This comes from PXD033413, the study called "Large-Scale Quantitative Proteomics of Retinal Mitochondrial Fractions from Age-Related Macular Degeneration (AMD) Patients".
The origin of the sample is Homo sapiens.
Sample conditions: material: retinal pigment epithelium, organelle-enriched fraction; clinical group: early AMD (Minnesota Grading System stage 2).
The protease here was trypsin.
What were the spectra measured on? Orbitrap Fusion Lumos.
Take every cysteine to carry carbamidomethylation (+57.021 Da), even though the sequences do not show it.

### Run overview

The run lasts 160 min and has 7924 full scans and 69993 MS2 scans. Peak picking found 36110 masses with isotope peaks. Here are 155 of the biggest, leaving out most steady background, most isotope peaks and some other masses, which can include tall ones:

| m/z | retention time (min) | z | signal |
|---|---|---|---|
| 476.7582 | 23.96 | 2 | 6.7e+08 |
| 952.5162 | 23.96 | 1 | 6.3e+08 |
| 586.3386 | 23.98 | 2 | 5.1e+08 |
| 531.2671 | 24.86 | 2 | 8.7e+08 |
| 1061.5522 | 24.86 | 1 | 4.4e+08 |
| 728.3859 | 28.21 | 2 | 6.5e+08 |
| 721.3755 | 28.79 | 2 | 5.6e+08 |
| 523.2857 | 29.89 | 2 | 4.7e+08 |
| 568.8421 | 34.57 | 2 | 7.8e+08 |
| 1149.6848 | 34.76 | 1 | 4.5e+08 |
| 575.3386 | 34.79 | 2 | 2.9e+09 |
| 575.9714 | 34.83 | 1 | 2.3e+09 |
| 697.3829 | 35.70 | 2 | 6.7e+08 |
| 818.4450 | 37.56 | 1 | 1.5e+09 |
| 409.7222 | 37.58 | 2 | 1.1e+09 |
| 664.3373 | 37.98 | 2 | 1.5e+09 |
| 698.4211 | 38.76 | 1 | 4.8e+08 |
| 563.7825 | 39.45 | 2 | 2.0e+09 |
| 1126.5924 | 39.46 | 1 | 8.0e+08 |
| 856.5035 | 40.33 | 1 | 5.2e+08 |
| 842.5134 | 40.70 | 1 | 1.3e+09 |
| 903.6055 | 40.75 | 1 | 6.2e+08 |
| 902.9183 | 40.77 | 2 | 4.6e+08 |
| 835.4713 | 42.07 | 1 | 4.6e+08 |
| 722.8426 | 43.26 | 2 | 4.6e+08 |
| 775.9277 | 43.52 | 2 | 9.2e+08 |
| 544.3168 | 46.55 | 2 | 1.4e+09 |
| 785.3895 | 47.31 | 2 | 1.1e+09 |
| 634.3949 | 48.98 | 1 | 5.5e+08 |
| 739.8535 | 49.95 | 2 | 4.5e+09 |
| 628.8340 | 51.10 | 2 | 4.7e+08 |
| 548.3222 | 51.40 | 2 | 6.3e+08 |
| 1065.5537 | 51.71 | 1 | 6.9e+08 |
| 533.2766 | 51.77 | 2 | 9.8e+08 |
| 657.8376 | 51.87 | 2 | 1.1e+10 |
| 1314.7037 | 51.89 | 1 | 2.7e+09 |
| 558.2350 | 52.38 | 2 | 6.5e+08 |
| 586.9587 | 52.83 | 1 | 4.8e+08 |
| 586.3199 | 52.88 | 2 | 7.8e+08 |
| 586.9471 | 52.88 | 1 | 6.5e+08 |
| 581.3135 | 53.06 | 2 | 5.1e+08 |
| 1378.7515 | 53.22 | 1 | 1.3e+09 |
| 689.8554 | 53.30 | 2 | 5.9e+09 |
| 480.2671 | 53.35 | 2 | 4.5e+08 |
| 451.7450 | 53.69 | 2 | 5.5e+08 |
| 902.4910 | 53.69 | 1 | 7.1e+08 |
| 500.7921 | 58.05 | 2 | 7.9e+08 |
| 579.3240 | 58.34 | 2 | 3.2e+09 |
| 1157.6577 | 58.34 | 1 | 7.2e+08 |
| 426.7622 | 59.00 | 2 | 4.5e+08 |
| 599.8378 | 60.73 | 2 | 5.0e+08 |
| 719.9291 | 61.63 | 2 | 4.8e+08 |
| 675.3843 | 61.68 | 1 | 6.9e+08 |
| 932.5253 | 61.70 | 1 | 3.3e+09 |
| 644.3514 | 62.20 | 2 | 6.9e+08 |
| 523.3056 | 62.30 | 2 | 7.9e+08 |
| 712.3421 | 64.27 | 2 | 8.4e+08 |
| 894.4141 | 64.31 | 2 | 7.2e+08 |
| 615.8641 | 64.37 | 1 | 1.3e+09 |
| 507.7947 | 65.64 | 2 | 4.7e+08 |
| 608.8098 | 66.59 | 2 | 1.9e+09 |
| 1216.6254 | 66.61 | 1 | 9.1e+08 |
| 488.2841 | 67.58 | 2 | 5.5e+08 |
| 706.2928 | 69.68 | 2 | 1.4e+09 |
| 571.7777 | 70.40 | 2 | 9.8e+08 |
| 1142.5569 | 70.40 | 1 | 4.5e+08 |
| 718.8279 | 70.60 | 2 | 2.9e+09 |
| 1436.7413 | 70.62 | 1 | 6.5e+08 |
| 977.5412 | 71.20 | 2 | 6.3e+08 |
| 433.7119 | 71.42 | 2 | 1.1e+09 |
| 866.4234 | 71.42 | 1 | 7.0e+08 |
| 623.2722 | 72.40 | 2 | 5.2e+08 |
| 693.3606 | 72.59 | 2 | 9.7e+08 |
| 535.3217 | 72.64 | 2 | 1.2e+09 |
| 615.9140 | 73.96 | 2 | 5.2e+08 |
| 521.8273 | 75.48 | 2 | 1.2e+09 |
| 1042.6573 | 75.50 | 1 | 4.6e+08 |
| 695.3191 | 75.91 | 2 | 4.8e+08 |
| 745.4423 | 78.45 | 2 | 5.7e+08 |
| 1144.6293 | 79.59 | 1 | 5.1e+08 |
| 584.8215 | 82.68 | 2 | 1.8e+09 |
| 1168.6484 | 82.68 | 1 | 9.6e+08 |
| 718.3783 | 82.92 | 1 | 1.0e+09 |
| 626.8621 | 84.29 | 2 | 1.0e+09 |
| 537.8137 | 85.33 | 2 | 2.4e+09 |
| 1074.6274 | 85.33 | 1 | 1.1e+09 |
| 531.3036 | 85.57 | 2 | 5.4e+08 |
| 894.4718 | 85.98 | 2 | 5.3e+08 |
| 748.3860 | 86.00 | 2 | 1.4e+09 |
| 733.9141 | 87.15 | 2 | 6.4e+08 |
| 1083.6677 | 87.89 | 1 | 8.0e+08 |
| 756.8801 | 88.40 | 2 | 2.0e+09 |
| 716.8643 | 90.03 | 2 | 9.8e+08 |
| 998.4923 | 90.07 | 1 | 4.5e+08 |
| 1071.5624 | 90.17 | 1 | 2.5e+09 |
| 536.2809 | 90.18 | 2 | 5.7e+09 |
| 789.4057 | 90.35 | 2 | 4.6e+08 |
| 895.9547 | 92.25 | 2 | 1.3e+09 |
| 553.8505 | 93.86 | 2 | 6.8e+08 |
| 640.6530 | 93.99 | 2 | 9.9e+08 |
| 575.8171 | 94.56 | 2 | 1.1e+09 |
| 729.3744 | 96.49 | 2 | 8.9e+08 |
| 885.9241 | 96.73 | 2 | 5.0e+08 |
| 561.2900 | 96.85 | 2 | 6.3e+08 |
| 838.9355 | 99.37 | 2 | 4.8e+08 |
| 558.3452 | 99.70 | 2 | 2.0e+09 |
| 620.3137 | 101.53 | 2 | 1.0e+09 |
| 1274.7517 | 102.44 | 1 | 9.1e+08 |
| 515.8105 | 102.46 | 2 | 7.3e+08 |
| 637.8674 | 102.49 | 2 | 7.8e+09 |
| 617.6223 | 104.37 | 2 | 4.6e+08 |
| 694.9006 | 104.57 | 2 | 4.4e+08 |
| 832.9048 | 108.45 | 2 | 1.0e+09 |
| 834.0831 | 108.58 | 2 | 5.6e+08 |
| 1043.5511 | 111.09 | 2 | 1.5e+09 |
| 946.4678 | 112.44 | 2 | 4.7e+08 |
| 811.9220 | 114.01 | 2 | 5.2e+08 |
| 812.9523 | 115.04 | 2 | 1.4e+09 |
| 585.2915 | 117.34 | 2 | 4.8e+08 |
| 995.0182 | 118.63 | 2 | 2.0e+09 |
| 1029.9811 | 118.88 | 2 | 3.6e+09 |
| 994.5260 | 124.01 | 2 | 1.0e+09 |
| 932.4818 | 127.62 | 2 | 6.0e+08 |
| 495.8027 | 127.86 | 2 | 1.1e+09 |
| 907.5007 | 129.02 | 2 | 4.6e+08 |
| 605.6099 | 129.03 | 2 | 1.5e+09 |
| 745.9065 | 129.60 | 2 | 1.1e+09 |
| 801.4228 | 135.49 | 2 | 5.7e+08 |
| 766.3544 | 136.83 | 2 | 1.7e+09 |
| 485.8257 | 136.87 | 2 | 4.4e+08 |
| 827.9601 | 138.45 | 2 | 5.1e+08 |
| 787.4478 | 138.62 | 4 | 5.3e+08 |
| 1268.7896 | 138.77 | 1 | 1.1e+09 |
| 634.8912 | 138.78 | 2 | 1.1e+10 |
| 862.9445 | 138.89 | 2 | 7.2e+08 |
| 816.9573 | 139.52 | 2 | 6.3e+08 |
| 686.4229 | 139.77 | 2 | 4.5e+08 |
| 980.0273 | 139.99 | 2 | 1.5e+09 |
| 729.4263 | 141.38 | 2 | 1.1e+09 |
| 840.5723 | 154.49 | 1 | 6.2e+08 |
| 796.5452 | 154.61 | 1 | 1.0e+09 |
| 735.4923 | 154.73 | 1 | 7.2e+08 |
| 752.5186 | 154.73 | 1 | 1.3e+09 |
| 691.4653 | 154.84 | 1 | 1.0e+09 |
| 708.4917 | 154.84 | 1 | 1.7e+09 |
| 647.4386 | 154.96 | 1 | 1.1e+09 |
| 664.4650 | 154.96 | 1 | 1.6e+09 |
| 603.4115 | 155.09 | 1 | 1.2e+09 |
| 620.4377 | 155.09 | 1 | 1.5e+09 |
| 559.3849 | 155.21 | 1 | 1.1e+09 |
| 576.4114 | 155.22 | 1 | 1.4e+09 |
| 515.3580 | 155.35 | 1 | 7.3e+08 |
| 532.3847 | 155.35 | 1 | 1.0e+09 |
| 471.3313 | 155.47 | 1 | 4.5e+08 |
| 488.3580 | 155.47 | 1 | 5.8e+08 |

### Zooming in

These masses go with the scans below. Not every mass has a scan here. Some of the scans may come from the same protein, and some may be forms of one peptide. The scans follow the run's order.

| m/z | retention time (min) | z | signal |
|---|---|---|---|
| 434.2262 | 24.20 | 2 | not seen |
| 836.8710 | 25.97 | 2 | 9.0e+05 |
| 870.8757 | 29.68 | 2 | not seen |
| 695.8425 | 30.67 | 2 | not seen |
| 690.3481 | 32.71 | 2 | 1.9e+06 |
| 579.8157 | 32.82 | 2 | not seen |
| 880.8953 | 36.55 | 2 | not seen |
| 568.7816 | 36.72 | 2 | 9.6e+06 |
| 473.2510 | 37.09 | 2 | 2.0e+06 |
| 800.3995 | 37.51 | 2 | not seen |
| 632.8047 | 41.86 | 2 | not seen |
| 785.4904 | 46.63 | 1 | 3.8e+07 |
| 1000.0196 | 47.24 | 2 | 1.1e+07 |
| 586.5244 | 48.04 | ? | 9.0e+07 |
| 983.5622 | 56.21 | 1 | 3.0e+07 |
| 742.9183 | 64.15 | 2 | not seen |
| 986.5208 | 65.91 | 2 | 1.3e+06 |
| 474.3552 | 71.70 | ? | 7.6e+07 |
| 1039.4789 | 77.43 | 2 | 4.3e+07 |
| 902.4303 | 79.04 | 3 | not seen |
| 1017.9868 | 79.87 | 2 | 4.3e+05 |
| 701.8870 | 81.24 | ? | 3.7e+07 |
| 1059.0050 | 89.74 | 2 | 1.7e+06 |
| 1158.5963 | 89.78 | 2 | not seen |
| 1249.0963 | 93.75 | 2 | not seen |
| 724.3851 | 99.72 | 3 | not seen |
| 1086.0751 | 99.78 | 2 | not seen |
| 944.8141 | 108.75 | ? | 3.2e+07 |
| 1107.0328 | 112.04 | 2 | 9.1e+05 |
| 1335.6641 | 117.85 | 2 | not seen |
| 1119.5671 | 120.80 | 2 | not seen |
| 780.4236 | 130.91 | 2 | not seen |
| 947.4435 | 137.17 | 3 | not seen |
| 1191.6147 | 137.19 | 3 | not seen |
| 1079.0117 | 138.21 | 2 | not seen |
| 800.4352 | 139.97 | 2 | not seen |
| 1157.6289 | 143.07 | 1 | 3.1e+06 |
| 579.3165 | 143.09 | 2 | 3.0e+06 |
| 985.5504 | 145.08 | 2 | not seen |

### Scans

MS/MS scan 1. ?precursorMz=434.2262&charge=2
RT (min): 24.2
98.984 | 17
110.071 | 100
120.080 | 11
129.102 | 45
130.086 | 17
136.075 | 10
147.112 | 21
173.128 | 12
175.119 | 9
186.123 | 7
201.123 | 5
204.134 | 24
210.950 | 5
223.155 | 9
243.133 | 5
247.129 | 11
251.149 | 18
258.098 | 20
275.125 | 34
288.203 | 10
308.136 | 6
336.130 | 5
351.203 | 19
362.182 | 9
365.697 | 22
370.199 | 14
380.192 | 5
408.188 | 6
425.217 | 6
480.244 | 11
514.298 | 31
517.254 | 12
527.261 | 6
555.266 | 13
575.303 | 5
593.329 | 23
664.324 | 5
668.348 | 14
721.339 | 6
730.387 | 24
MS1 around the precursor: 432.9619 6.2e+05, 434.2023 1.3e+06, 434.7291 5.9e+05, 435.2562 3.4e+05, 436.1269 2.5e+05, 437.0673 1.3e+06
Fragment ions: 147.11 is y1 +K; 204.13 is y2 +G; 351.20 is y3 +F; 480.24 is y4 +E; 593.33 is y5 +L; 730.39 is y6 +H; 365.70 is y6²⁺; 275.13 is b2 +HH; 517.25 is b4 +LE; 664.32 is b5 +F; 721.34 is b6 +G; 129.10 is y1-H2O; 130.09 is y1-NH3; 186.12 is y2-H2O; 370.20 is b3-H2O; 247.13 is a2; 425.22 is prec-H2O²⁺; 223.16 is internal HL-CO; 243.13 is internal LE; 251.15 is internal HL; 362.18 is internal HLE-H2O; 380.19 is internal HLE; 527.26 is internal HLEF; 110.07 is immonium H; 120.08 is immonium F
Candidate sequences:
- HHLEFGK [high]

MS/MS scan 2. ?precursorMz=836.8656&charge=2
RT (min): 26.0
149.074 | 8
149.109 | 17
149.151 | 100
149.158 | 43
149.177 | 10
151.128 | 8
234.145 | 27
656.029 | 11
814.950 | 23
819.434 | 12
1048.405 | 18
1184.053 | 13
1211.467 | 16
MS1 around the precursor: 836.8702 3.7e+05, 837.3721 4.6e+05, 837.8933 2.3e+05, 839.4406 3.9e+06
Fragment ions: 234.15 is y2 +SK; 1048.41 is b8; 1211.47 is b9 +Y
Candidate sequences:
- HYRDDETMYVESK [fairly high]

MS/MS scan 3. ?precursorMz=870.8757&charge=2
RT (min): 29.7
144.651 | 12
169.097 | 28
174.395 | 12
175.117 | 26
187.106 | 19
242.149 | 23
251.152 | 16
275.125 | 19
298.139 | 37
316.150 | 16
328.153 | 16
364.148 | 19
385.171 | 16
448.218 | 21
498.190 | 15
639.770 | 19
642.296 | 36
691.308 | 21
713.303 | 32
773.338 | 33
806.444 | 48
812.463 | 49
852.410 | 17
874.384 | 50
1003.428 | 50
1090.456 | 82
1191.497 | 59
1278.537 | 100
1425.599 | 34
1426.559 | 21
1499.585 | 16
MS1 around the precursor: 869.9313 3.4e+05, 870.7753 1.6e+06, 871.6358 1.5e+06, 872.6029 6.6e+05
Fragment ions: 175.12 is y1 +R; 448.22 is y4 +SAD; 642.30 is y6 +GH; 773.34 is y7 +M; 874.38 is y8 +T; 1003.43 is y9 +E; 1090.46 is y10 +S; 1191.50 is y11 +T; 1278.54 is y12 +S; 639.77 is y12²⁺; 1425.60 is y13 +F; 713.30 is y13²⁺; 187.11 is b2 +VS; 316.15 is b3 +E; 169.10 is b2-H2O; 298.14 is b3-H2O; 364.15 is internal SEF
Candidate sequences:
- VSEFSTSETMGHSADR [high]

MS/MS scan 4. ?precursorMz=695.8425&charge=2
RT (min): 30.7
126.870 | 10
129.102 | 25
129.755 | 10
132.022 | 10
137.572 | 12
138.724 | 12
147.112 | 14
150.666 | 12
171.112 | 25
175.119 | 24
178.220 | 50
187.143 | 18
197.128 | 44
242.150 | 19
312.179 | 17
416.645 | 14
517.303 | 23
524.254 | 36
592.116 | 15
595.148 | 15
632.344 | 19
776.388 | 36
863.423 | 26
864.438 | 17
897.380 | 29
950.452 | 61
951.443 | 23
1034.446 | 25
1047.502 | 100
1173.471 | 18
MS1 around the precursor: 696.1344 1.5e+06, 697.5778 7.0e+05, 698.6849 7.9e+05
Fragment ions: 175.12 is y1 +R; 517.30 is y5; 632.34 is y6 +D; 776.39 is y8 +GS; 863.42 is y9 +S; 950.45 is y10 +S; 1047.50 is y11 +P; 524.25 is y11²⁺; 197.13 is b2-H2O; 187.14 is a2
Candidate sequences:
- LTEPSSGSDAASIR [high]

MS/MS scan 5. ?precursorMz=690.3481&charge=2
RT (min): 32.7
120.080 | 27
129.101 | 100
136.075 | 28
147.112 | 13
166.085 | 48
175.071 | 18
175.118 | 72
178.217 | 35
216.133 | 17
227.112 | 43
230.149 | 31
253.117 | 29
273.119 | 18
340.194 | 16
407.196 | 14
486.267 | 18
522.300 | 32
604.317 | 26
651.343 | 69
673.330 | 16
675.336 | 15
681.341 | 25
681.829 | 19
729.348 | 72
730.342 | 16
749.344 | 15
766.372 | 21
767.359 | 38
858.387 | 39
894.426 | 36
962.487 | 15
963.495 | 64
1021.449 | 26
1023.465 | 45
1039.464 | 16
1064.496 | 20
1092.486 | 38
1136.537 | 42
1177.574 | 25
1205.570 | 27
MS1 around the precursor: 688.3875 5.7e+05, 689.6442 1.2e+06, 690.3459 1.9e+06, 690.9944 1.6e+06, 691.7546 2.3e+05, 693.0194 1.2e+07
Fragment ions: 175.12 is y1 +R; 522.30 is y4 +YAL; 651.34 is y5 +E; 766.37 is y6 +D; 894.43 is y7 +Q; 1023.47 is y8 +E; 486.27 is b4; 729.35 is b6 +QD; 858.39 is b7 +E; 1021.45 is b8 +Y; 1092.49 is b9 +A; 1205.57 is b10 +L; 749.34 is y6-NH3; 227.11 is b2-NH3; 340.19 is b3-NH3; 1064.50 is a9; 1177.57 is a10; 681.34 is prec-H2O²⁺; 681.83 is prec-NH3²⁺; 136.08 is immonium Y
Candidate sequences:
- SRLEQDEYALR [high]

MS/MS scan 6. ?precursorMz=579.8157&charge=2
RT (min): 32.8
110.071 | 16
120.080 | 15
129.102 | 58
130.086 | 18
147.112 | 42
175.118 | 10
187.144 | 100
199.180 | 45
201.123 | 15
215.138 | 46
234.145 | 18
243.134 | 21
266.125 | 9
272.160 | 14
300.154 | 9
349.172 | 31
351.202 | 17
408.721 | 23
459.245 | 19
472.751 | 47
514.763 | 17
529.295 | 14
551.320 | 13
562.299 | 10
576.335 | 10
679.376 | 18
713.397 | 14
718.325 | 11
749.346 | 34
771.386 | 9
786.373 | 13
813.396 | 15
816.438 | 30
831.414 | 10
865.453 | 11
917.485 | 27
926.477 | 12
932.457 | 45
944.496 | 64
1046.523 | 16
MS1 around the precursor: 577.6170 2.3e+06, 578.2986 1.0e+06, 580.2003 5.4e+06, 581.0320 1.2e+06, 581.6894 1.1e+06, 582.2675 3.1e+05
Fragment ions: 147.11 is y1 +K; 351.20 is y3 +GF; 551.32 is y5 +SI; 679.38 is y6 +Q; 816.44 is y7 +H; 408.72 is y7²⁺; 944.50 is y9 +GA; 472.75 is y9²⁺; 529.30 is y10²⁺ +L; 215.14 is b2 +TL; 272.16 is b3 +G; 865.45 is b9; 129.10 is y1-H2O; 130.09 is y1-NH3; 926.48 is y9-H2O; 187.14 is a2; 201.12 is internal SI; 266.13 is internal HQ; 110.07 is immonium H; 120.08 is immonium F
Candidate sequences:
- TLGAHQSIGFK [high]

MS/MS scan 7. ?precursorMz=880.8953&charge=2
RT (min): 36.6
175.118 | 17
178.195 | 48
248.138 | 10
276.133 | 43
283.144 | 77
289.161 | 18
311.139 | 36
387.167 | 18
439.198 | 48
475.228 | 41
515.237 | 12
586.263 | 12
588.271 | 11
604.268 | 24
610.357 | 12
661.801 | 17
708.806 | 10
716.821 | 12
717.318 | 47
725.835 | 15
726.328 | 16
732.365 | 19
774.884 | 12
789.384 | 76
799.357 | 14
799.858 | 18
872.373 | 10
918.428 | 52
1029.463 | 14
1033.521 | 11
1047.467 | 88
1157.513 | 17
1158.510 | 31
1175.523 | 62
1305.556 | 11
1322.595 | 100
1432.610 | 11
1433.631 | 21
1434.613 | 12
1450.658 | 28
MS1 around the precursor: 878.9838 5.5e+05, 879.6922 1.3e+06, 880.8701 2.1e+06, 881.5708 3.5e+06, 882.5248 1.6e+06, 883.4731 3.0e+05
Fragment ions: 175.12 is y1 +R; 289.16 is y2 +N; 475.23 is y4 +GE; 604.27 is y5 +E; 732.37 is y6 +K; 789.38 is y7 +G; 918.43 is y8 +E; 1047.47 is y9 +E; 1175.52 is y10 +Q; 588.27 is y10²⁺; 1322.60 is y11 +F; 661.80 is y11²⁺; 1450.66 is y12 +Q; 725.84 is y12²⁺; 799.36 is y13²⁺ +F; 311.14 is b2 +YF; 439.20 is b3 +Q; 586.26 is b4 +F; 1157.51 is b9; 1029.46 is y9-H2O; 515.24 is y9-H2O²⁺; 1158.51 is y10-NH3; 1305.56 is y11-NH3; 1433.63 is y12-NH3; 716.82 is y12-H2O²⁺; 717.32 is y12-NH3²⁺; 283.14 is a2; 872.37 is prec-NH3²⁺; 248.14 is internal FQ-CO; 276.13 is internal FQ; 799.86 is y13²⁺ iso1
Candidate sequences:
- YFQFQEEGKEGENR [high]

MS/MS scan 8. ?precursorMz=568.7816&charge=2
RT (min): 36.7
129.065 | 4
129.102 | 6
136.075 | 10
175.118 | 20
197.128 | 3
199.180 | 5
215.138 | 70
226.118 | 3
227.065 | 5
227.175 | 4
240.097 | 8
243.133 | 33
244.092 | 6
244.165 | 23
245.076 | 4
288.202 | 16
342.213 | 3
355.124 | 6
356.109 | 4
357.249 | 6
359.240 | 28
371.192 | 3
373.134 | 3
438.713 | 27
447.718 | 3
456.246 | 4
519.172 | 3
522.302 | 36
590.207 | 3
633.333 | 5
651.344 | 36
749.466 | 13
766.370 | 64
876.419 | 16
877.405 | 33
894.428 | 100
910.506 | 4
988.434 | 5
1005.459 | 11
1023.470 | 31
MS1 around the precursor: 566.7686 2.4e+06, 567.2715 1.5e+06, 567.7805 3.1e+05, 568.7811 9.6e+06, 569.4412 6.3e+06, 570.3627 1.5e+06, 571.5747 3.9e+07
Compared with scan 5, this peptide measures about 243.13 Da lighter. Shared peaks include scan 5's y1, y4, y5, y6, y7 and y8. Moved by the same mass: scan 5's b4 to 243.13 (b2 here).
Fragment ions: 175.12 is y1 +R; 288.20 is y2 +L; 359.24 is y3 +A; 522.30 is y4 +Y; 651.34 is y5 +E; 766.37 is y6 +D; 894.43 is y7 +Q; 447.72 is y7²⁺; 1023.47 is y8 +E; 243.13 is b2 +LE; 371.19 is b3 +Q; 342.21 is y3-NH3; 633.33 is y5-H2O; 876.42 is y7-H2O; 877.41 is y7-NH3; 438.71 is y7-H2O²⁺; 1005.46 is y8-H2O; 215.14 is a2; 227.07 is internal DE-H2O; 244.09 is internal QD; 245.08 is internal DE; 355.12 is internal EQD-H2O; 373.13 is internal EQD; 136.08 is immonium Y
Candidate sequences:
- LEQDEYALR [high]

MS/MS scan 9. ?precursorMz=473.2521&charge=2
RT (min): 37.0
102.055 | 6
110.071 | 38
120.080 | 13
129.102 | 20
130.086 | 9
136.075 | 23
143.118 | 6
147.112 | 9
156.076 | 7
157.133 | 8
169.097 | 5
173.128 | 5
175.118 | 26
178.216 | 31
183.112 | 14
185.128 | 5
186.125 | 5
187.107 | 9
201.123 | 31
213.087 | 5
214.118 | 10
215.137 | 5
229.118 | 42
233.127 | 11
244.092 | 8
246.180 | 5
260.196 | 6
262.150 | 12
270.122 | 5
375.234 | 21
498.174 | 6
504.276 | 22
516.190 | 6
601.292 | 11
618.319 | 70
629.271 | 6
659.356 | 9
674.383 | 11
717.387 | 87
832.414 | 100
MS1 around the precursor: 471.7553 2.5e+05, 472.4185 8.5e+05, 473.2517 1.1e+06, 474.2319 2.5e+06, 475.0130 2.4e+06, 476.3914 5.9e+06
Fragment ions: 175.12 is y1 +R; 262.15 is y2 +S; 375.23 is y3 +I; 504.28 is y4 +E; 618.32 is y5 +N; 717.39 is y6 +V; 832.41 is y7 +D; 229.12 is b2 +ID; 601.29 is y5-NH3; 201.12 is a2; 186.13 is internal VN-CO; 214.12 is internal VN; 244.09 is internal NE; 102.06 is immonium E
Candidate sequences:
- IDVNEISR [high]

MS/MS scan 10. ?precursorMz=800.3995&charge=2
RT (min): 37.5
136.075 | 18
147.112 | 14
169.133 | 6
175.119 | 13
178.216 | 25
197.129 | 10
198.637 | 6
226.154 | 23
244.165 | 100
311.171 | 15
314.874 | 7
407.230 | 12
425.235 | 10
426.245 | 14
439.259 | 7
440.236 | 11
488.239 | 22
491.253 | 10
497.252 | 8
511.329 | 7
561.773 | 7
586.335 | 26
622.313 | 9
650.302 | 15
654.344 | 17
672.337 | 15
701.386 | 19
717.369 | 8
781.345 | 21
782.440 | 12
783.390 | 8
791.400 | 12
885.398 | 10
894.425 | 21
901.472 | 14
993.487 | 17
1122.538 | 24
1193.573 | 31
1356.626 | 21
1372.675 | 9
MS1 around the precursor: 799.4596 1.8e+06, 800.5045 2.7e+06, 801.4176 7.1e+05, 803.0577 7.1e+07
Fragment ions: 147.11 is y1 +K; 244.17 is y2 +P; 407.23 is y3 +Y; 672.34 is y12²⁺; 650.30 is b8; 781.35 is b9 +M; 894.43 is b10 +I; 993.49 is b11 +V; 497.25 is b11²⁺; 1122.54 is b12 +E; 561.77 is b12²⁺; 1193.57 is b13 +A; 1356.63 is b14 +Y; 226.15 is y2-H2O; 488.24 is b11-H2O²⁺; 791.40 is prec-H2O²⁺; 136.08 is immonium Y
Candidate sequences:
- AAGGQGHAMIVEAYPK [high]

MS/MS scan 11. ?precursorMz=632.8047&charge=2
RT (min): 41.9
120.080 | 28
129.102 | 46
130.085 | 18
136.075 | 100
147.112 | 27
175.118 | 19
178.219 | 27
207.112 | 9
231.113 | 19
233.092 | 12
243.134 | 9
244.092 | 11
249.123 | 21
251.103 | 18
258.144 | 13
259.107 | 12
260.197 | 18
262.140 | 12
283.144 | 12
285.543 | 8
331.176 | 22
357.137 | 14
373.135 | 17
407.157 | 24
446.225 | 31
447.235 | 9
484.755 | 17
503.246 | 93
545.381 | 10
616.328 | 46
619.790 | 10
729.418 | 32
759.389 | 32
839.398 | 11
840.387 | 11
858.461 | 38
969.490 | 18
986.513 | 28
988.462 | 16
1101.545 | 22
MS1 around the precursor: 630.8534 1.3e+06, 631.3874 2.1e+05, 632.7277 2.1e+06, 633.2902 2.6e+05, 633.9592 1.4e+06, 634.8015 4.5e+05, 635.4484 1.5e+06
Fragment ions: 147.11 is y1 +K; 262.14 is y2 +D; 446.23 is y4 +PS; 503.25 is y5 +G; 616.33 is y6 +L; 729.42 is y7 +L; 858.46 is y8 +E; 986.51 is y9 +Q; 1101.55 is y10 +D; 407.16 is b3 +YDQ; 129.10 is y1-H2O; 130.09 is y1-NH3; 969.49 is y9-NH3; 484.76 is y9-H2O²⁺; 251.10 is a2; 243.13 is internal EL; 244.09 is internal DQ; 373.14 is internal DQE; 136.08 is immonium Y
Candidate sequences:
- YDQELLGPSDK [high]

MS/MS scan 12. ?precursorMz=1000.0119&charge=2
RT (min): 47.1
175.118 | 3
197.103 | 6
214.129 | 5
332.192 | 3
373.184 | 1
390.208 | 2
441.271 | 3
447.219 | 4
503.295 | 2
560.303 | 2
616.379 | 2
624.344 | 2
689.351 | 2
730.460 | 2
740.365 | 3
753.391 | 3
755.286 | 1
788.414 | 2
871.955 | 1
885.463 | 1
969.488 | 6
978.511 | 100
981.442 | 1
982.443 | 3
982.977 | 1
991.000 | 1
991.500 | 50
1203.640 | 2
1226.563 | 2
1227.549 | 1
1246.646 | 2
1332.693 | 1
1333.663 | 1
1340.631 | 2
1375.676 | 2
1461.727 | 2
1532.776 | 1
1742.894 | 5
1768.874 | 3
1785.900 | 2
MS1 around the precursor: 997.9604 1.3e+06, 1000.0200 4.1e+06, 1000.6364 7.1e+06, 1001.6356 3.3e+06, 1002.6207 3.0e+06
Fragment ions: 175.12 is y1 +R; 390.21 is y4 +GGT; 503.30 is y5 +L; 616.38 is y6 +L; 1246.65 is y11; 1375.68 is y12 +E; 1785.90 is y16; 214.13 is b2 +GR; 624.34 is b6; 753.39 is b7 +E; 1226.56 is b11; 373.18 is y4-NH3; 1768.87 is y16-NH3; 197.10 is b2-NH3; 740.37 is b13-NH3²⁺; 991.00 is prec-H2O²⁺; 991.50 is prec-NH3²⁺
Candidate sequences:
- GRPLAEESEQER[+0.9840]LLGGTR [very low]
- GRPLAEESEQ[+0.9840]ERLLGGTR [very low]

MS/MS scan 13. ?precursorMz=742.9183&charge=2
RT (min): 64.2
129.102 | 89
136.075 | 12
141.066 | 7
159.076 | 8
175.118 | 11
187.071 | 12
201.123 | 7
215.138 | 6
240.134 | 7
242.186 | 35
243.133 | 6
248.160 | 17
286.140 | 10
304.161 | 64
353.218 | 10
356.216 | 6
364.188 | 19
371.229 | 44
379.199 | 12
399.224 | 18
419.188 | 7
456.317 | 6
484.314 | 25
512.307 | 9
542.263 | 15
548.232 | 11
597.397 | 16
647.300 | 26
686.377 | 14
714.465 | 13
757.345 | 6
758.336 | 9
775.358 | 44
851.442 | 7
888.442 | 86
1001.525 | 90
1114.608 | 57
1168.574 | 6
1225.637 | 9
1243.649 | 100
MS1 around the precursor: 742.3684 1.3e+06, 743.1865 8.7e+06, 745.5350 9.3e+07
Fragment ions: 175.12 is y1 +R; 304.16 is y2 +E; 419.19 is y3 +D; 548.23 is y4 +E; 647.30 is y5 +V; 775.36 is y6 +Q; 888.44 is y7 +L; 1001.53 is y8 +L; 1114.61 is y9 +I; 1243.65 is y10 +E; 686.38 is y11²⁺ +K; 242.19 is b2 +LK; 371.23 is b3 +E; 484.31 is b4 +I; 597.40 is b5 +L; 757.35 is y6-H2O; 758.34 is y6-NH3; 1225.64 is y10-H2O; 353.22 is b3-H2O; 456.32 is a4; 215.14 is internal EI-CO; 243.13 is internal EI; 356.22 is internal EIL
Candidate sequences:
- LKEILLQVEDER [high]

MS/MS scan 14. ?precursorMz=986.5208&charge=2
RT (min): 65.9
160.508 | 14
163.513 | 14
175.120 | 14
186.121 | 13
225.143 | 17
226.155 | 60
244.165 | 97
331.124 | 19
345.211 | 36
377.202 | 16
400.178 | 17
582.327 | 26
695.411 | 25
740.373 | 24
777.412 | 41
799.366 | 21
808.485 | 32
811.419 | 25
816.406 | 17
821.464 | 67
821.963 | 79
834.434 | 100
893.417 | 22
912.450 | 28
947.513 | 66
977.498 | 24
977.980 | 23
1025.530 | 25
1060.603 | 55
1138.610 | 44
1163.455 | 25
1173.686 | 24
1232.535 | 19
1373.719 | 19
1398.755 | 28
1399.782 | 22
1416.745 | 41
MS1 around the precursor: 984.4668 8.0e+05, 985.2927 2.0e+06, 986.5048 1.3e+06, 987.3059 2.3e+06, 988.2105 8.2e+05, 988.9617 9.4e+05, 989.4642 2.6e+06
Fragment ions: 244.17 is y2 +PK; 345.21 is y3 +T; 777.41 is y7; 834.43 is y8 +G; 947.51 is y9 +L; 1060.60 is y10 +L; 1173.69 is y11 +L; 821.46 is y15²⁺; 331.12 is b3 +SQD; 1025.53 is b9; 1138.61 is b10 +L; 226.16 is y2-H2O; 1398.76 is y13-H2O; 582.33 is internal PKDQL; 695.41 is internal PKDQLL; 821.96 is y15²⁺ iso1
Candidate sequences:
- SQDPKDQLLLGPTYATPK [high]

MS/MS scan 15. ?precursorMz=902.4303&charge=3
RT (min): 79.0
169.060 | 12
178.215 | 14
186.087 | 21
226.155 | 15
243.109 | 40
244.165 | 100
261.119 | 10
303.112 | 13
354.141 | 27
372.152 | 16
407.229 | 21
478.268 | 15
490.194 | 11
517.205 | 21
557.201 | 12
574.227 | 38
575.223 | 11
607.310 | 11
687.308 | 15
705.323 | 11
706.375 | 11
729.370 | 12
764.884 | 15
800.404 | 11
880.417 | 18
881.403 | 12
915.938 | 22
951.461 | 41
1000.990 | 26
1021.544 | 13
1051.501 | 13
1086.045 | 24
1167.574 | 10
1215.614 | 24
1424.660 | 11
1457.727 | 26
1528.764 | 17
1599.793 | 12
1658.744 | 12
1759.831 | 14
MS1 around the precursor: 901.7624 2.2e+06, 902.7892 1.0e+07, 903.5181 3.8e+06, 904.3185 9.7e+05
Fragment ions: 244.17 is y2 +PK; 407.23 is y3 +Y; 478.27 is y4 +A; 607.31 is y5 +E; 706.38 is y6 +V; 1021.54 is y9 +AMI; 1215.61 is y11 +GH; 1457.73 is y14 +GGQ; 729.37 is y14²⁺; 1528.76 is y15 +A; 764.88 is y15²⁺; 1599.79 is y16 +A; 800.40 is y16²⁺; 1759.83 is y17 +C; 880.42 is y17²⁺; 915.94 is y18²⁺ +A; 951.46 is y19²⁺ +A; 1000.99 is y20²⁺ +V; 1086.05 is y22²⁺ +GL; 1167.57 is y23²⁺ +Y; 372.15 is b4; 705.32 is b7 +YGL; 226.16 is y2-H2O; 169.06 is b2-H2O; 354.14 is b4-H2O; 517.21 is b5-H2O; 574.23 is b6-H2O; 687.31 is b7-H2O; 186.09 is internal GQ; 243.11 is internal GGQ; 303.11 is internal AAC
Candidate sequences:
- EGGQYGLVAACAAGGQGHAMIVEAYPK [high]

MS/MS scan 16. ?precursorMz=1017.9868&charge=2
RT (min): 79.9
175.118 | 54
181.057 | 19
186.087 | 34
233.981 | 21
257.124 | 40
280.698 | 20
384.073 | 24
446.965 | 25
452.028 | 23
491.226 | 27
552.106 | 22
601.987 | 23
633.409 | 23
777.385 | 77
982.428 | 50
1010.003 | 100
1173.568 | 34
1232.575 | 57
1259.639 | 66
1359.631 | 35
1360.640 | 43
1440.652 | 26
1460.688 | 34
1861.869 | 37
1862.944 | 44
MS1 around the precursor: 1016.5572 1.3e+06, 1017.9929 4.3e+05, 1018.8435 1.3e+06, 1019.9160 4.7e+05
Fragment ions: 982.43 is y8; 1232.58 is y10 +HL; 186.09 is b2 +AN; 257.12 is b3 +A; 1360.64 is b12
Candidate sequences:
- ANAAAYLQHLCFENEGVK [fairly high]

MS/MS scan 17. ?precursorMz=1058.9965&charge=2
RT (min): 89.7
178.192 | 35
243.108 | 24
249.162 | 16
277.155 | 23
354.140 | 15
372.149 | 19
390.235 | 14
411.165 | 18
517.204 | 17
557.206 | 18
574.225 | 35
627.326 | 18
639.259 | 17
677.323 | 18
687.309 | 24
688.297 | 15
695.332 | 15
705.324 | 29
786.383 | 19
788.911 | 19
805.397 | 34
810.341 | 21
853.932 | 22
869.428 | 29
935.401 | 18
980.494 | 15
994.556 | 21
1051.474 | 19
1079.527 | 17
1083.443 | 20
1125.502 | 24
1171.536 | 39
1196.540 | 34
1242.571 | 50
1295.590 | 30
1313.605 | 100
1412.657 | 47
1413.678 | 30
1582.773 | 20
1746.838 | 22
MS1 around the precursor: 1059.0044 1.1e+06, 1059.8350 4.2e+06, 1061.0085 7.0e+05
Compared with scan 15, this peptide measures about 588.29 Da lighter. Recurring here: scan 15's b4 and b7. Shifted by that mass: scan 15's y11 to 627.33 (y6 here), y14 to 869.43 (y9 here), y17 to 1171.54 (y12 here).
Fragment ions: 627.33 is y6; 869.43 is y9 +GGQ; 1171.54 is y12 +CAA; 1242.57 is y13 +A; 1313.61 is y14 +A; 1412.66 is y15 +V; 1582.77 is y17 +GL; 372.15 is b4; 705.32 is b7 +YGL; 354.14 is b4-H2O; 517.20 is b5-H2O; 574.23 is b6-H2O; 687.31 is b7-H2O; 688.30 is b7-NH3; 786.38 is b8-H2O; 935.40 is b20-NH3²⁺; 677.32 is a7; 243.11 is internal GGQ
Candidate sequences:
- EGGQYGLVAACAAGGQGHAMIV [fairly high]

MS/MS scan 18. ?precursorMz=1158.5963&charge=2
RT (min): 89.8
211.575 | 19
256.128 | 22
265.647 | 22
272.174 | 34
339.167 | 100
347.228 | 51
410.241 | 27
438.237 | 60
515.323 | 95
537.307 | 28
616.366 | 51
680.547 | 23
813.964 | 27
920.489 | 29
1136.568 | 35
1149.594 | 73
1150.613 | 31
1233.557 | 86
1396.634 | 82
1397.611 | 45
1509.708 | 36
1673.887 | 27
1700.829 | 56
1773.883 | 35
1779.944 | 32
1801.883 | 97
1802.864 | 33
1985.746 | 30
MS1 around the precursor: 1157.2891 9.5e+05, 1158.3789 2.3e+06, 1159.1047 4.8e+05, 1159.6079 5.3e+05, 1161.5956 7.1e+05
Fragment ions: none
Candidate sequences: unknown

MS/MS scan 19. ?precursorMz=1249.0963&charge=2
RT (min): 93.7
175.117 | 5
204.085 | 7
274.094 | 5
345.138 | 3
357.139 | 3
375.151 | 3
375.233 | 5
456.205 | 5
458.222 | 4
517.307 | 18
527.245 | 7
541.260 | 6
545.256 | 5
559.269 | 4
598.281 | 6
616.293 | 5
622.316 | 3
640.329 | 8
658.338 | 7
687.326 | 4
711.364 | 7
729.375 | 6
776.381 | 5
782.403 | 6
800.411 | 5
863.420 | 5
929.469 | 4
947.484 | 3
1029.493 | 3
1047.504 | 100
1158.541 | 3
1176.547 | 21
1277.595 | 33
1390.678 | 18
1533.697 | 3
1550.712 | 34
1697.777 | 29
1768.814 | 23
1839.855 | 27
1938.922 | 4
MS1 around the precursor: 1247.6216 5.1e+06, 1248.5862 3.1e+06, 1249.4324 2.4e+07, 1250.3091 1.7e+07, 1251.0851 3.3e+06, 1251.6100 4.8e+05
Relative to scan 4, this peptide measures about 1106.51 Da heavier. Shared peaks include scan 4's y1, y5, y8, y9 and y11.
Fragment ions: 175.12 is y1 +R; 375.23 is y3 +SI; 517.31 is y5 +AA; 776.38 is y8 +GSD; 863.42 is y9 +S; 1047.50 is y11 +PS; 1176.55 is y12 +E; 1277.60 is y13 +T; 1390.68 is y14 +L; 1550.71 is y15 +C; 1697.78 is y16 +F; 1768.81 is y17 +A; 1839.86 is y18 +A; 1938.92 is y19 +V; 458.22 is b5; 559.27 is b6 +T; 658.34 is b7 +V; 729.38 is b8 +A; 800.41 is b9 +A; 947.48 is b10 +F; 1029.49 is y11-H2O; 1158.54 is y12-H2O; 687.33 is y14-NH3²⁺; 1533.70 is y15-NH3; 541.26 is b6-H2O; 640.33 is b7-H2O; 711.36 is b8-H2O; 782.40 is b9-H2O; 929.47 is b10-H2O; 345.14 is internal ASGE; 375.15 is internal SGET
Candidate sequences:
- LASGETVAAFCLTEPSSGSDAASIR [high]

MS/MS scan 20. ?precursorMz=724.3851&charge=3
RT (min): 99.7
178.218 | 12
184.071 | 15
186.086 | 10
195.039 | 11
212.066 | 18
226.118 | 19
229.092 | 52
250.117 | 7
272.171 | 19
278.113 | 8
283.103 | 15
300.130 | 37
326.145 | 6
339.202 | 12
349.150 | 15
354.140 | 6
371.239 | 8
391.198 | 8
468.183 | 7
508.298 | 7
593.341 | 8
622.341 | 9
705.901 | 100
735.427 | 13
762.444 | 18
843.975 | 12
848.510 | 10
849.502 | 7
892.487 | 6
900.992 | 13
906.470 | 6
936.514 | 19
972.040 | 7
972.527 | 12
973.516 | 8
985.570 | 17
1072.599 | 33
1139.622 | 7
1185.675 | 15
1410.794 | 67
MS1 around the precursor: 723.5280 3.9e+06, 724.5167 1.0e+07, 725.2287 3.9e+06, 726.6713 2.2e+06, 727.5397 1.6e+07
Fragment ions: 272.17 is y2 +PR; 371.24 is y3 +V; 508.30 is y4 +H; 622.34 is y5 +N; 735.43 is y6 +L; 848.51 is y7 +L; 985.57 is y8 +H; 1072.60 is y9 +S; 1185.68 is y10 +I; 593.34 is y10²⁺; 1410.79 is y12 +PQ; 705.90 is y12²⁺; 762.44 is y13²⁺ +L; 843.98 is y14²⁺ +Y; 900.99 is y15²⁺ +N; 936.51 is y16²⁺ +A; 972.04 is y17²⁺ +A; 229.09 is b2 +NN; 300.13 is b3 +A; 892.49 is y15-NH3²⁺; 212.07 is b2-NH3; 283.10 is b3-NH3; 354.14 is b4-NH3; 468.18 is b5-NH3; 186.09 is internal NA; 226.12 is internal PQ; 250.12 is internal NY-CO; 278.11 is internal NY; 339.20 is internal LPQ; 349.15 is internal ANY; 391.20 is internal NYL
Candidate sequences:
- NNAANYLPQISHLLNHVPR [high]

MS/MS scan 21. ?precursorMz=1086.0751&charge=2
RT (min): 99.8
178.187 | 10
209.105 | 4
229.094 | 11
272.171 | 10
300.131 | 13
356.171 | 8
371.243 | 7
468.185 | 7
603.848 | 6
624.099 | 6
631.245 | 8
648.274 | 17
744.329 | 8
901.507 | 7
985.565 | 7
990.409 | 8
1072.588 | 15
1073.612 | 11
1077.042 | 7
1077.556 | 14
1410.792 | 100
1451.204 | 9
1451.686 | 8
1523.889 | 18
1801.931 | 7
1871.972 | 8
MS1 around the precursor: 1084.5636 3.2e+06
Same neutral mass as scan 20, in a different charge state and at about the same time. Shared peaks include scan 20's b2, b3, y2, y3, y8, y9 and y12.
Fragment ions: 272.17 is y2 +PR; 371.24 is y3 +V; 985.57 is y8; 1072.59 is y9 +S; 1410.79 is y12 +PQI; 1523.89 is y13 +L; 229.09 is b2 +NN; 300.13 is b3 +A; 648.27 is b6 +ANY; 468.19 is b5-NH3; 631.25 is b6-NH3; 744.33 is b7-NH3; 1077.56 is prec-NH3²⁺
Candidate sequences:
- NNAANYLPQISHLLNHVPR [fairly high]

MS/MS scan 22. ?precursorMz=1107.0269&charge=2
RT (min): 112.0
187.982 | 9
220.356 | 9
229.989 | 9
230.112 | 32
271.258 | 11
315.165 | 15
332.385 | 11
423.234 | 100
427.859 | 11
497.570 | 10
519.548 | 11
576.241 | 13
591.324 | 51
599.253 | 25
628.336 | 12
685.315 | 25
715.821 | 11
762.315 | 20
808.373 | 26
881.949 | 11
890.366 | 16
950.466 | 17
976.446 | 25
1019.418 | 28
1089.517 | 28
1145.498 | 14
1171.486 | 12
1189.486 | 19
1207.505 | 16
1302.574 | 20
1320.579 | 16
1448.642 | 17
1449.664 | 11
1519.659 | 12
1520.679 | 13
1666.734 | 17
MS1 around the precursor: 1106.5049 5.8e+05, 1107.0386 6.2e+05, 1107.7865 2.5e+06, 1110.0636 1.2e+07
Fragment ions: 599.25 is b5; 762.32 is b6 +Y; 890.37 is b7 +Q; 1019.42 is b8 +E; 1207.51 is b10 +ST; 1320.58 is b11 +I; 1448.64 is b13 +GA; 1519.66 is b14 +A; 1666.73 is b15 +F; 315.17 is y3-H2O; 1189.49 is b10-H2O; 1302.57 is b11-H2O; 715.82 is b13-H2O²⁺
Candidate sequences:
- GQFHEYQESTIGAAFLTQSV [fairly high]

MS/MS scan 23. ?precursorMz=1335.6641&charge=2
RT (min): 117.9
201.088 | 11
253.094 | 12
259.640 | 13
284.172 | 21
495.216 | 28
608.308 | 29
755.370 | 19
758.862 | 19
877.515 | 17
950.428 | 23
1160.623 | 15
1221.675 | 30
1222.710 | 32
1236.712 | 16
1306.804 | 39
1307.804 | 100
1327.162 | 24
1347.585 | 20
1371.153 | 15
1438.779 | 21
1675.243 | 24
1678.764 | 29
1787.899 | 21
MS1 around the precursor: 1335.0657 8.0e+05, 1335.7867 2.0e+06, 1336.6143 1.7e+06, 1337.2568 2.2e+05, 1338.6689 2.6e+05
Fragment ions: 284.17 is y2 +HK; 1221.68 is y12; 495.22 is b4; 608.31 is b5 +L; 755.37 is b6 +F; 1347.59 is b11
Candidate sequences:
- EIHDLFQSFDDTPLGTASLAQVHK via the M+1 peak [fairly high]

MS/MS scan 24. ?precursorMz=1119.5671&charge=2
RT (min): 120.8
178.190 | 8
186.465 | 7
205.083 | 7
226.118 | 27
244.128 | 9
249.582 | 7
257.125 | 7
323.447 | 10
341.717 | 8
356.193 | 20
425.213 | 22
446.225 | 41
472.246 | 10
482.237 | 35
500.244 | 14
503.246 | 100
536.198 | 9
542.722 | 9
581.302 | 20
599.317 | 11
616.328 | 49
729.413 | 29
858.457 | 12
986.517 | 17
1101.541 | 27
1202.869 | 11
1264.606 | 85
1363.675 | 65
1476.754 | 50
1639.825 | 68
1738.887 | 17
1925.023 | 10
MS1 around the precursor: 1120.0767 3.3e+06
Against scan 11, the neutral mass is about 973.52 Da heavier. The peaks in common include scan 11's y4, y5, y6, y7, y8, y9 and y10.
Fragment ions: 446.23 is y4; 503.25 is y5 +G; 616.33 is y6 +L; 729.41 is y7 +L; 858.46 is y8 +E; 986.52 is y9 +Q; 1101.54 is y10 +D; 1264.61 is y11 +Y; 1363.68 is y12 +V; 1476.75 is y13 +L; 1639.83 is y14 +Y; 1738.89 is y15 +V; 244.13 is b3 +GSV; 500.24 is b7; 599.32 is b8 +V; 226.12 is b3-H2O; 482.24 is b7-H2O; 581.30 is b8-H2O; 257.13 is internal AGGA; 536.20 is internal YDQE
Candidate sequences:
- GSVAGGAVYLVYDQELLGPSDK [high]

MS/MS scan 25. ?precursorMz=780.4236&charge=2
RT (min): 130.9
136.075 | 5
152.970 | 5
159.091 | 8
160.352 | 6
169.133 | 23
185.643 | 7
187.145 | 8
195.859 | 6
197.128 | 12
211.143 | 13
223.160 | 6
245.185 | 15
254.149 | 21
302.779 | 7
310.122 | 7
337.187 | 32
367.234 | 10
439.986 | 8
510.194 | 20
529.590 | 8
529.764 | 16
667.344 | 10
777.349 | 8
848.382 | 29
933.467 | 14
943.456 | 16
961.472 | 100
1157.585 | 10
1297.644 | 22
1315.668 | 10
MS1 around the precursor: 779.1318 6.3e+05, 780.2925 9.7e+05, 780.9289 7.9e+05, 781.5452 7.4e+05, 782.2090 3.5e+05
Fragment ions: 245.19 is y2 +LI; 510.19 is b5; 777.35 is b8 +PLG; 848.38 is b9 +A; 961.47 is b10 +L; 529.76 is b11²⁺ +P; 1157.59 is b12 +V; 1315.67 is b14 +GT; 943.46 is b10-H2O; 1297.64 is b14-H2O; 169.13 is internal PV-CO; 197.13 is internal PV; 211.14 is internal PL; 254.15 is internal PVG; 367.23 is internal LPVG
Candidate sequences:
- EGDAHPLGALPVGTLI [fairly high]

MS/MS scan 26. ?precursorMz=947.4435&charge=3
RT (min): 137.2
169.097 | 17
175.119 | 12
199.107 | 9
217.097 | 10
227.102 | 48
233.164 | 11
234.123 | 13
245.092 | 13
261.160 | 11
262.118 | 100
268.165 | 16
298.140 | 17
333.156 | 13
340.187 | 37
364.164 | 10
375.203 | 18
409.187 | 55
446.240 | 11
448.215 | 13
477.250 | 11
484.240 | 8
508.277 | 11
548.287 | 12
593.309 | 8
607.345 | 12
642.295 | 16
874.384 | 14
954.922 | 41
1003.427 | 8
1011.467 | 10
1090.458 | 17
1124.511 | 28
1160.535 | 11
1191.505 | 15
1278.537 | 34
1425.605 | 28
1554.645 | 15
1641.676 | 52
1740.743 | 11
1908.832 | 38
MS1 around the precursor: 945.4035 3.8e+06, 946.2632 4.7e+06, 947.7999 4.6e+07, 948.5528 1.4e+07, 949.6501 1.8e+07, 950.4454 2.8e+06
Relative to scan 3, the neutral mass is about 1099.57 Da heavier. The peaks in common include scan 3's y4, y6, y8, y9, y10, y11, y12 and y13.
Fragment ions: 175.12 is y1 +R; 448.22 is y4 +SAD; 642.30 is y6 +GH; 874.38 is y8 +TM; 1003.43 is y9 +E; 1090.46 is y10 +S; 1191.51 is y11 +T; 1278.54 is y12 +S; 1425.61 is y13 +F; 1554.65 is y14 +E; 1641.68 is y15 +S; 1740.74 is y16 +V; 1908.83 is y18 +PA; 954.92 is y18²⁺; 1011.47 is y19²⁺ +L; 1124.51 is y21²⁺ +PE; 262.12 is b2 +FN; 409.19 is b3 +F; 593.31 is b5 +LA; 245.09 is b2-NH3; 234.12 is a2; 169.10 is internal AP; 199.11 is internal PE-CO; 227.10 is internal PE; 233.16 is internal FL-CO; 261.16 is internal FL; 268.17 is internal PAV; 298.14 is internal APE; 340.19 is internal PEL; 375.20 is internal NFL; 446.24 is internal NFLA; 484.24 is internal PAVSE; 508.28 is internal PELPA; 607.35 is internal PELPAV
Candidate sequences:
- FNFLAPELPAVSEFSTSETMGHSADR [high]

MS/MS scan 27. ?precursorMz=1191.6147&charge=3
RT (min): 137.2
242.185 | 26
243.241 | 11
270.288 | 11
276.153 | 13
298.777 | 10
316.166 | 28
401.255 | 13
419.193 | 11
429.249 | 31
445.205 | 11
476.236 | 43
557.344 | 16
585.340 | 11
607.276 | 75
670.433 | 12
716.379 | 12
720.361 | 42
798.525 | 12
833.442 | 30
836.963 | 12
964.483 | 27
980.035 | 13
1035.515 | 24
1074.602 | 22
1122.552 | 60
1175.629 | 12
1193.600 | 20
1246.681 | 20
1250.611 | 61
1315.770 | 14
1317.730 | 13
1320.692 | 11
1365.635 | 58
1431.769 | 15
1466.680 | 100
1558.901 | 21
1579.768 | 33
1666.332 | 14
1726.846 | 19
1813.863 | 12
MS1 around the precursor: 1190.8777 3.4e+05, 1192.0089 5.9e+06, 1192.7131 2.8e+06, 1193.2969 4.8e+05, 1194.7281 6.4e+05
Fragment ions: 276.15 is y2 +EK; 476.24 is y4 +AE; 607.28 is y5 +M; 720.36 is y6 +I; 833.44 is y7 +L; 964.48 is y8 +M; 1035.52 is y9 +A; 1122.55 is y10 +S; 1193.60 is y11 +A; 1250.61 is y12 +G; 1365.64 is y13 +D; 1466.68 is y14 +T; 1579.77 is y15 +L; 1726.85 is y16 +F; 1813.86 is y17 +S; 1666.33 is y32²⁺; 242.19 is b2 +LK; 557.34 is b5 +PAF; 670.43 is b6 +I; 798.53 is b7 +K; 1315.77 is b12; 1558.90 is b15 +TAA; 836.96 is b16²⁺ +N; 316.17 is internal PAF; 419.19 is internal PYGT; 429.25 is internal PAFI
Candidate sequences:
- LKPAFIKPYGTVTAANSSFLTDGASAMLIMAEEK [high]

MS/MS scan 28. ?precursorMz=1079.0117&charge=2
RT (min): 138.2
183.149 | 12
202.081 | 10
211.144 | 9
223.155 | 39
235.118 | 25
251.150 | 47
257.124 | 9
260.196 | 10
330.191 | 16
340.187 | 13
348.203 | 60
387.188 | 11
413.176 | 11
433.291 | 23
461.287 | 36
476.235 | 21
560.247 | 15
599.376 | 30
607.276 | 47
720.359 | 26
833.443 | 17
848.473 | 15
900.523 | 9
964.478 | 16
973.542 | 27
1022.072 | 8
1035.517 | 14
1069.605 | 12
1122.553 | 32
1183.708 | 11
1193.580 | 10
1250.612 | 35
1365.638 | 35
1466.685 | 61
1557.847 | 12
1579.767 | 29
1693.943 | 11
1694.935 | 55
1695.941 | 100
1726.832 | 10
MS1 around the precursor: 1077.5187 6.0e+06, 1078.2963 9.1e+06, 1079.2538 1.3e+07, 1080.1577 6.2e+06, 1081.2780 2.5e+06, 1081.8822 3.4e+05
Compared with scan 27, this peptide measures about 1415.81 Da lighter. The peaks in common include that scan's y9, y10, y11, y12, y13, y14, y15 and y16.
Fragment ions: 476.24 is y4; 607.28 is y5 +M; 720.36 is y6 +I; 833.44 is y7 +L; 964.48 is y8 +M; 1035.52 is y9 +A; 1122.55 is y10 +S; 1193.58 is y11 +A; 1250.61 is y12 +G; 1365.64 is y13 +D; 1466.69 is y14 +T; 1579.77 is y15 +L; 1726.83 is y16 +F; 257.12 is b3 +AAN; 387.19 is y3-H2O; 413.18 is b5-H2O; 560.25 is b6-H2O; 202.08 is internal NS
Candidate sequences:
- AANSSFLTDGASAMLIMAEEK [high]

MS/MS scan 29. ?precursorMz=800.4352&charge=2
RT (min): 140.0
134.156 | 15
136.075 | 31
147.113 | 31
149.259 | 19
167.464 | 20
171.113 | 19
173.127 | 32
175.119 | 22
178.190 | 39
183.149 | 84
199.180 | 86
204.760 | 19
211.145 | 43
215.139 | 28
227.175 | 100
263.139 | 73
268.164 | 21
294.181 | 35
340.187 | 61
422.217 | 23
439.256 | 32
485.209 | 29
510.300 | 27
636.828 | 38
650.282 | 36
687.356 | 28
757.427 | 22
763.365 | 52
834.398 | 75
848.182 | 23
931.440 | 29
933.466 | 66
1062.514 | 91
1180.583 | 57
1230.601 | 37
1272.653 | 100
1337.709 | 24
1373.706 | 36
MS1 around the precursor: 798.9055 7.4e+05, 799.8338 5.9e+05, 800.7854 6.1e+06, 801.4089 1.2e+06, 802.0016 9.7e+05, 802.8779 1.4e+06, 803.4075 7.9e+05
Fragment ions: 147.11 is y1 +K; 650.28 is y5; 763.37 is y6 +I; 834.40 is y7 +A; 933.47 is y8 +V; 1062.51 is y9 +E; 1272.65 is y11 +PI; 636.83 is y11²⁺; 1373.71 is y12 +T; 687.36 is y12²⁺; 227.18 is b2 +IL; 199.18 is a2; 171.11 is internal VA; 183.15 is internal PI-CO; 211.15 is internal PI; 215.14 is internal LT; 340.19 is internal PIE; 439.26 is internal PIEV
Candidate sequences:
- ILTPIEVAIEDMQK [high]

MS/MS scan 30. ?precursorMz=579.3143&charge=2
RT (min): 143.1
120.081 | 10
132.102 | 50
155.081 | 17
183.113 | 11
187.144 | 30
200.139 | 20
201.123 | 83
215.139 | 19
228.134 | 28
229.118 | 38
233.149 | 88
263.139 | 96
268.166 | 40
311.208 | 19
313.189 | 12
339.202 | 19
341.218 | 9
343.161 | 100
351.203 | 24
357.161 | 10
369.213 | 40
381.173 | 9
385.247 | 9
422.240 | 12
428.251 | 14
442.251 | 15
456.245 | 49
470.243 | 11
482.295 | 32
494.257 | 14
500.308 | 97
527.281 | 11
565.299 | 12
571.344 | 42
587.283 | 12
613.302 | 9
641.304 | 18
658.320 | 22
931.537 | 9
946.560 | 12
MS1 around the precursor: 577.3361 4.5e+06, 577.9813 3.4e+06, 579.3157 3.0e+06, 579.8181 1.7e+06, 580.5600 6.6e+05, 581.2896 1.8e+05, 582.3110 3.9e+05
Fragment ions: 132.10 is y1 +I; 233.15 is y2 +T; 500.31 is y5 +PGL; 571.34 is y6 +A; 229.12 is b2 +DL; 343.16 is b3 +N; 456.25 is b4 +L; 587.28 is b5 +M; 658.32 is b6 +A; 215.14 is y2-H2O; 385.25 is y4-H2O; 482.30 is y5-H2O; 201.12 is a2; 428.25 is a4; 155.08 is internal PG; 200.14 is internal LN-CO; 228.13 is internal LN; 268.17 is internal PGL; 339.20 is internal APGL; 341.22 is internal LNL; 357.16 is internal MAPG; 369.21 is internal PGLT
Candidate sequences:
- DLNLMAPGLTI [high]

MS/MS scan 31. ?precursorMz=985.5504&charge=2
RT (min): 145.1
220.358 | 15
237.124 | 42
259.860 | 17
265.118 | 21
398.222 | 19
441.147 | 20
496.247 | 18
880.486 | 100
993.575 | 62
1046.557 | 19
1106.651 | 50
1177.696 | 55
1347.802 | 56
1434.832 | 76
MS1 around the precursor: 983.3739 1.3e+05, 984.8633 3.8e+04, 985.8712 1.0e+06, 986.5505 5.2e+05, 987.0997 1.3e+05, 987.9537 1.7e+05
Fragment ions: 496.25 is y4; 880.49 is y8; 993.58 is y9 +L; 1106.65 is y10 +L; 1177.70 is y11 +A; 1347.80 is y13 +GL; 1434.83 is y14 +S; 265.12 is b2 +TY; 237.12 is a2
Candidate sequences:
- TYTGLSGLALLGTIISAYR [fairly high]

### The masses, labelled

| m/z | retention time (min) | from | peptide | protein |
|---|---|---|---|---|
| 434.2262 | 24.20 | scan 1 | HHLEFGK | PDE6A (or a close relative) |
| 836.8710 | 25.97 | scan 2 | HYRDDETMYVESK | ARPC2 |
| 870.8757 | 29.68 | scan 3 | VSEFSTSETMGHSADR | HADHB |
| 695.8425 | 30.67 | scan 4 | LTEPSSGSDAASIR | ACADVL |
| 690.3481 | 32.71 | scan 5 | SRLEQDEYALR | HADHB |
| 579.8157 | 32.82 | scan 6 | TLGAHQSIGFK | ACADVL |
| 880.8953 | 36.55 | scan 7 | YFQFQEEGKEGENR | ARPC2 |
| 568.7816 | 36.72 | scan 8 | LEQDEYALR | HADHB |
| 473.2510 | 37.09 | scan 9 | IDVNEISR | ADCK1 |
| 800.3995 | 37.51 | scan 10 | AAGGQGHAMIVEAYPK | HADHB |
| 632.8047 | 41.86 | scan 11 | YDQELLGPSDK | MICOS13 |
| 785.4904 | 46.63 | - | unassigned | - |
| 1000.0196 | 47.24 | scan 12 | GRPLAEESEQER[+0.9840]LLGGTR (only a guess) | SLC35F6, if the peptide is right |
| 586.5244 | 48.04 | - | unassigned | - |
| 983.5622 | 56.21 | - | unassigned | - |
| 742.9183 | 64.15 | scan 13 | LKEILLQVEDER | MYH11 |
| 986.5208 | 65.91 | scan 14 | SQDPKDQLLLGPTYATPK | HADHB |
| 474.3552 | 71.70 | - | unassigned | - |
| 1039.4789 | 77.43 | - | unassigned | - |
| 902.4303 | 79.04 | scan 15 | EGGQYGLVAACAAGGQGHAMIVEAYPK | HADHB |
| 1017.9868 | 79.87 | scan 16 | ANAAAYLQHLCFENEGVK | ARVCF |
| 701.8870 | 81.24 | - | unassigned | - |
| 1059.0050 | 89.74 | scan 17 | EGGQYGLVAACAAGGQGHAMIV | HADHB |
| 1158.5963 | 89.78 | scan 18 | unassigned | - |
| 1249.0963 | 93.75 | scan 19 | LASGETVAAFCLTEPSSGSDAASIR | ACADVL |
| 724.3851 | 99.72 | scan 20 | NNAANYLPQISHLLNHVPR | ADCK1 |
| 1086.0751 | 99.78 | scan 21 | NNAANYLPQISHLLNHVPR | ADCK1 |
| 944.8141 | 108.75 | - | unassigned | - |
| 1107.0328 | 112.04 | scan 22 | GQFHEYQESTIGAAFLTQSV | RAB5B |
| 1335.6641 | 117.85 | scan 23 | EIHDLFQSFDDTPLGTASLAQVHK via the M+1 peak | ADCK1 |
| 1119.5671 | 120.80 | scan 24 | GSVAGGAVYLVYDQELLGPSDK | MICOS13 |
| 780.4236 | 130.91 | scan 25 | EGDAHPLGALPVGTLI | MRPL2 |
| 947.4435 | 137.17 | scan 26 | FNFLAPELPAVSEFSTSETMGHSADR | HADHB |
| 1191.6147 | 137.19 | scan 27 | LKPAFIKPYGTVTAANSSFLTDGASAMLIMAEEK | HADHB |
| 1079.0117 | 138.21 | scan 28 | AANSSFLTDGASAMLIMAEEK | HADHB |
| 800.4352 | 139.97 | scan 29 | ILTPIEVAIEDMQK | DOCK7 |
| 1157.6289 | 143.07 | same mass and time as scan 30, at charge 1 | DLNLMAPGLTI | ERLIN1 |
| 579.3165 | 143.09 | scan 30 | DLNLMAPGLTI | ERLIN1 |
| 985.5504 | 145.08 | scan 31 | TYTGLSGLALLGTIISAYR | AMFR |

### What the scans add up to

- Scans 2 and 7: 2 peptides of Actin-related protein 2/3 complex subunit 2 (ARPC2, O15144). These scans cover residues 128-141 and 145-157 of its 300 residues.
- Scans 3, 5, 8, 10, 14, 15, 17, 26, 27 and 28: 10 peptides of Trifunctional enzyme subunit beta, mitochondrial (HADHB, P55084). These scans cover residues 204-229, 237-247, 292-325, 344-361 and 448-474 of its 474 residues.
- Scans 4, 6 and 19: 3 peptides of Very long-chain specific acyl-CoA dehydrogenase, mitochondrial (ACADVL, P49748). These scans cover residues 177-187 and 205-229 of its 655 residues.
- Scans 9, 20, 21 and 23: 3 peptides of AarF domain-containing protein kinase 1 (ADCK1, Q86TW2). These scans cover residues 148-171, 289-296 and 415-433 of its 530 residues.
- Scans 11 and 24: 2 peptides of MICOS complex subunit MIC13 (MICOS13, Q5XKP0). These scans cover residues 15-36 of its 118 residues.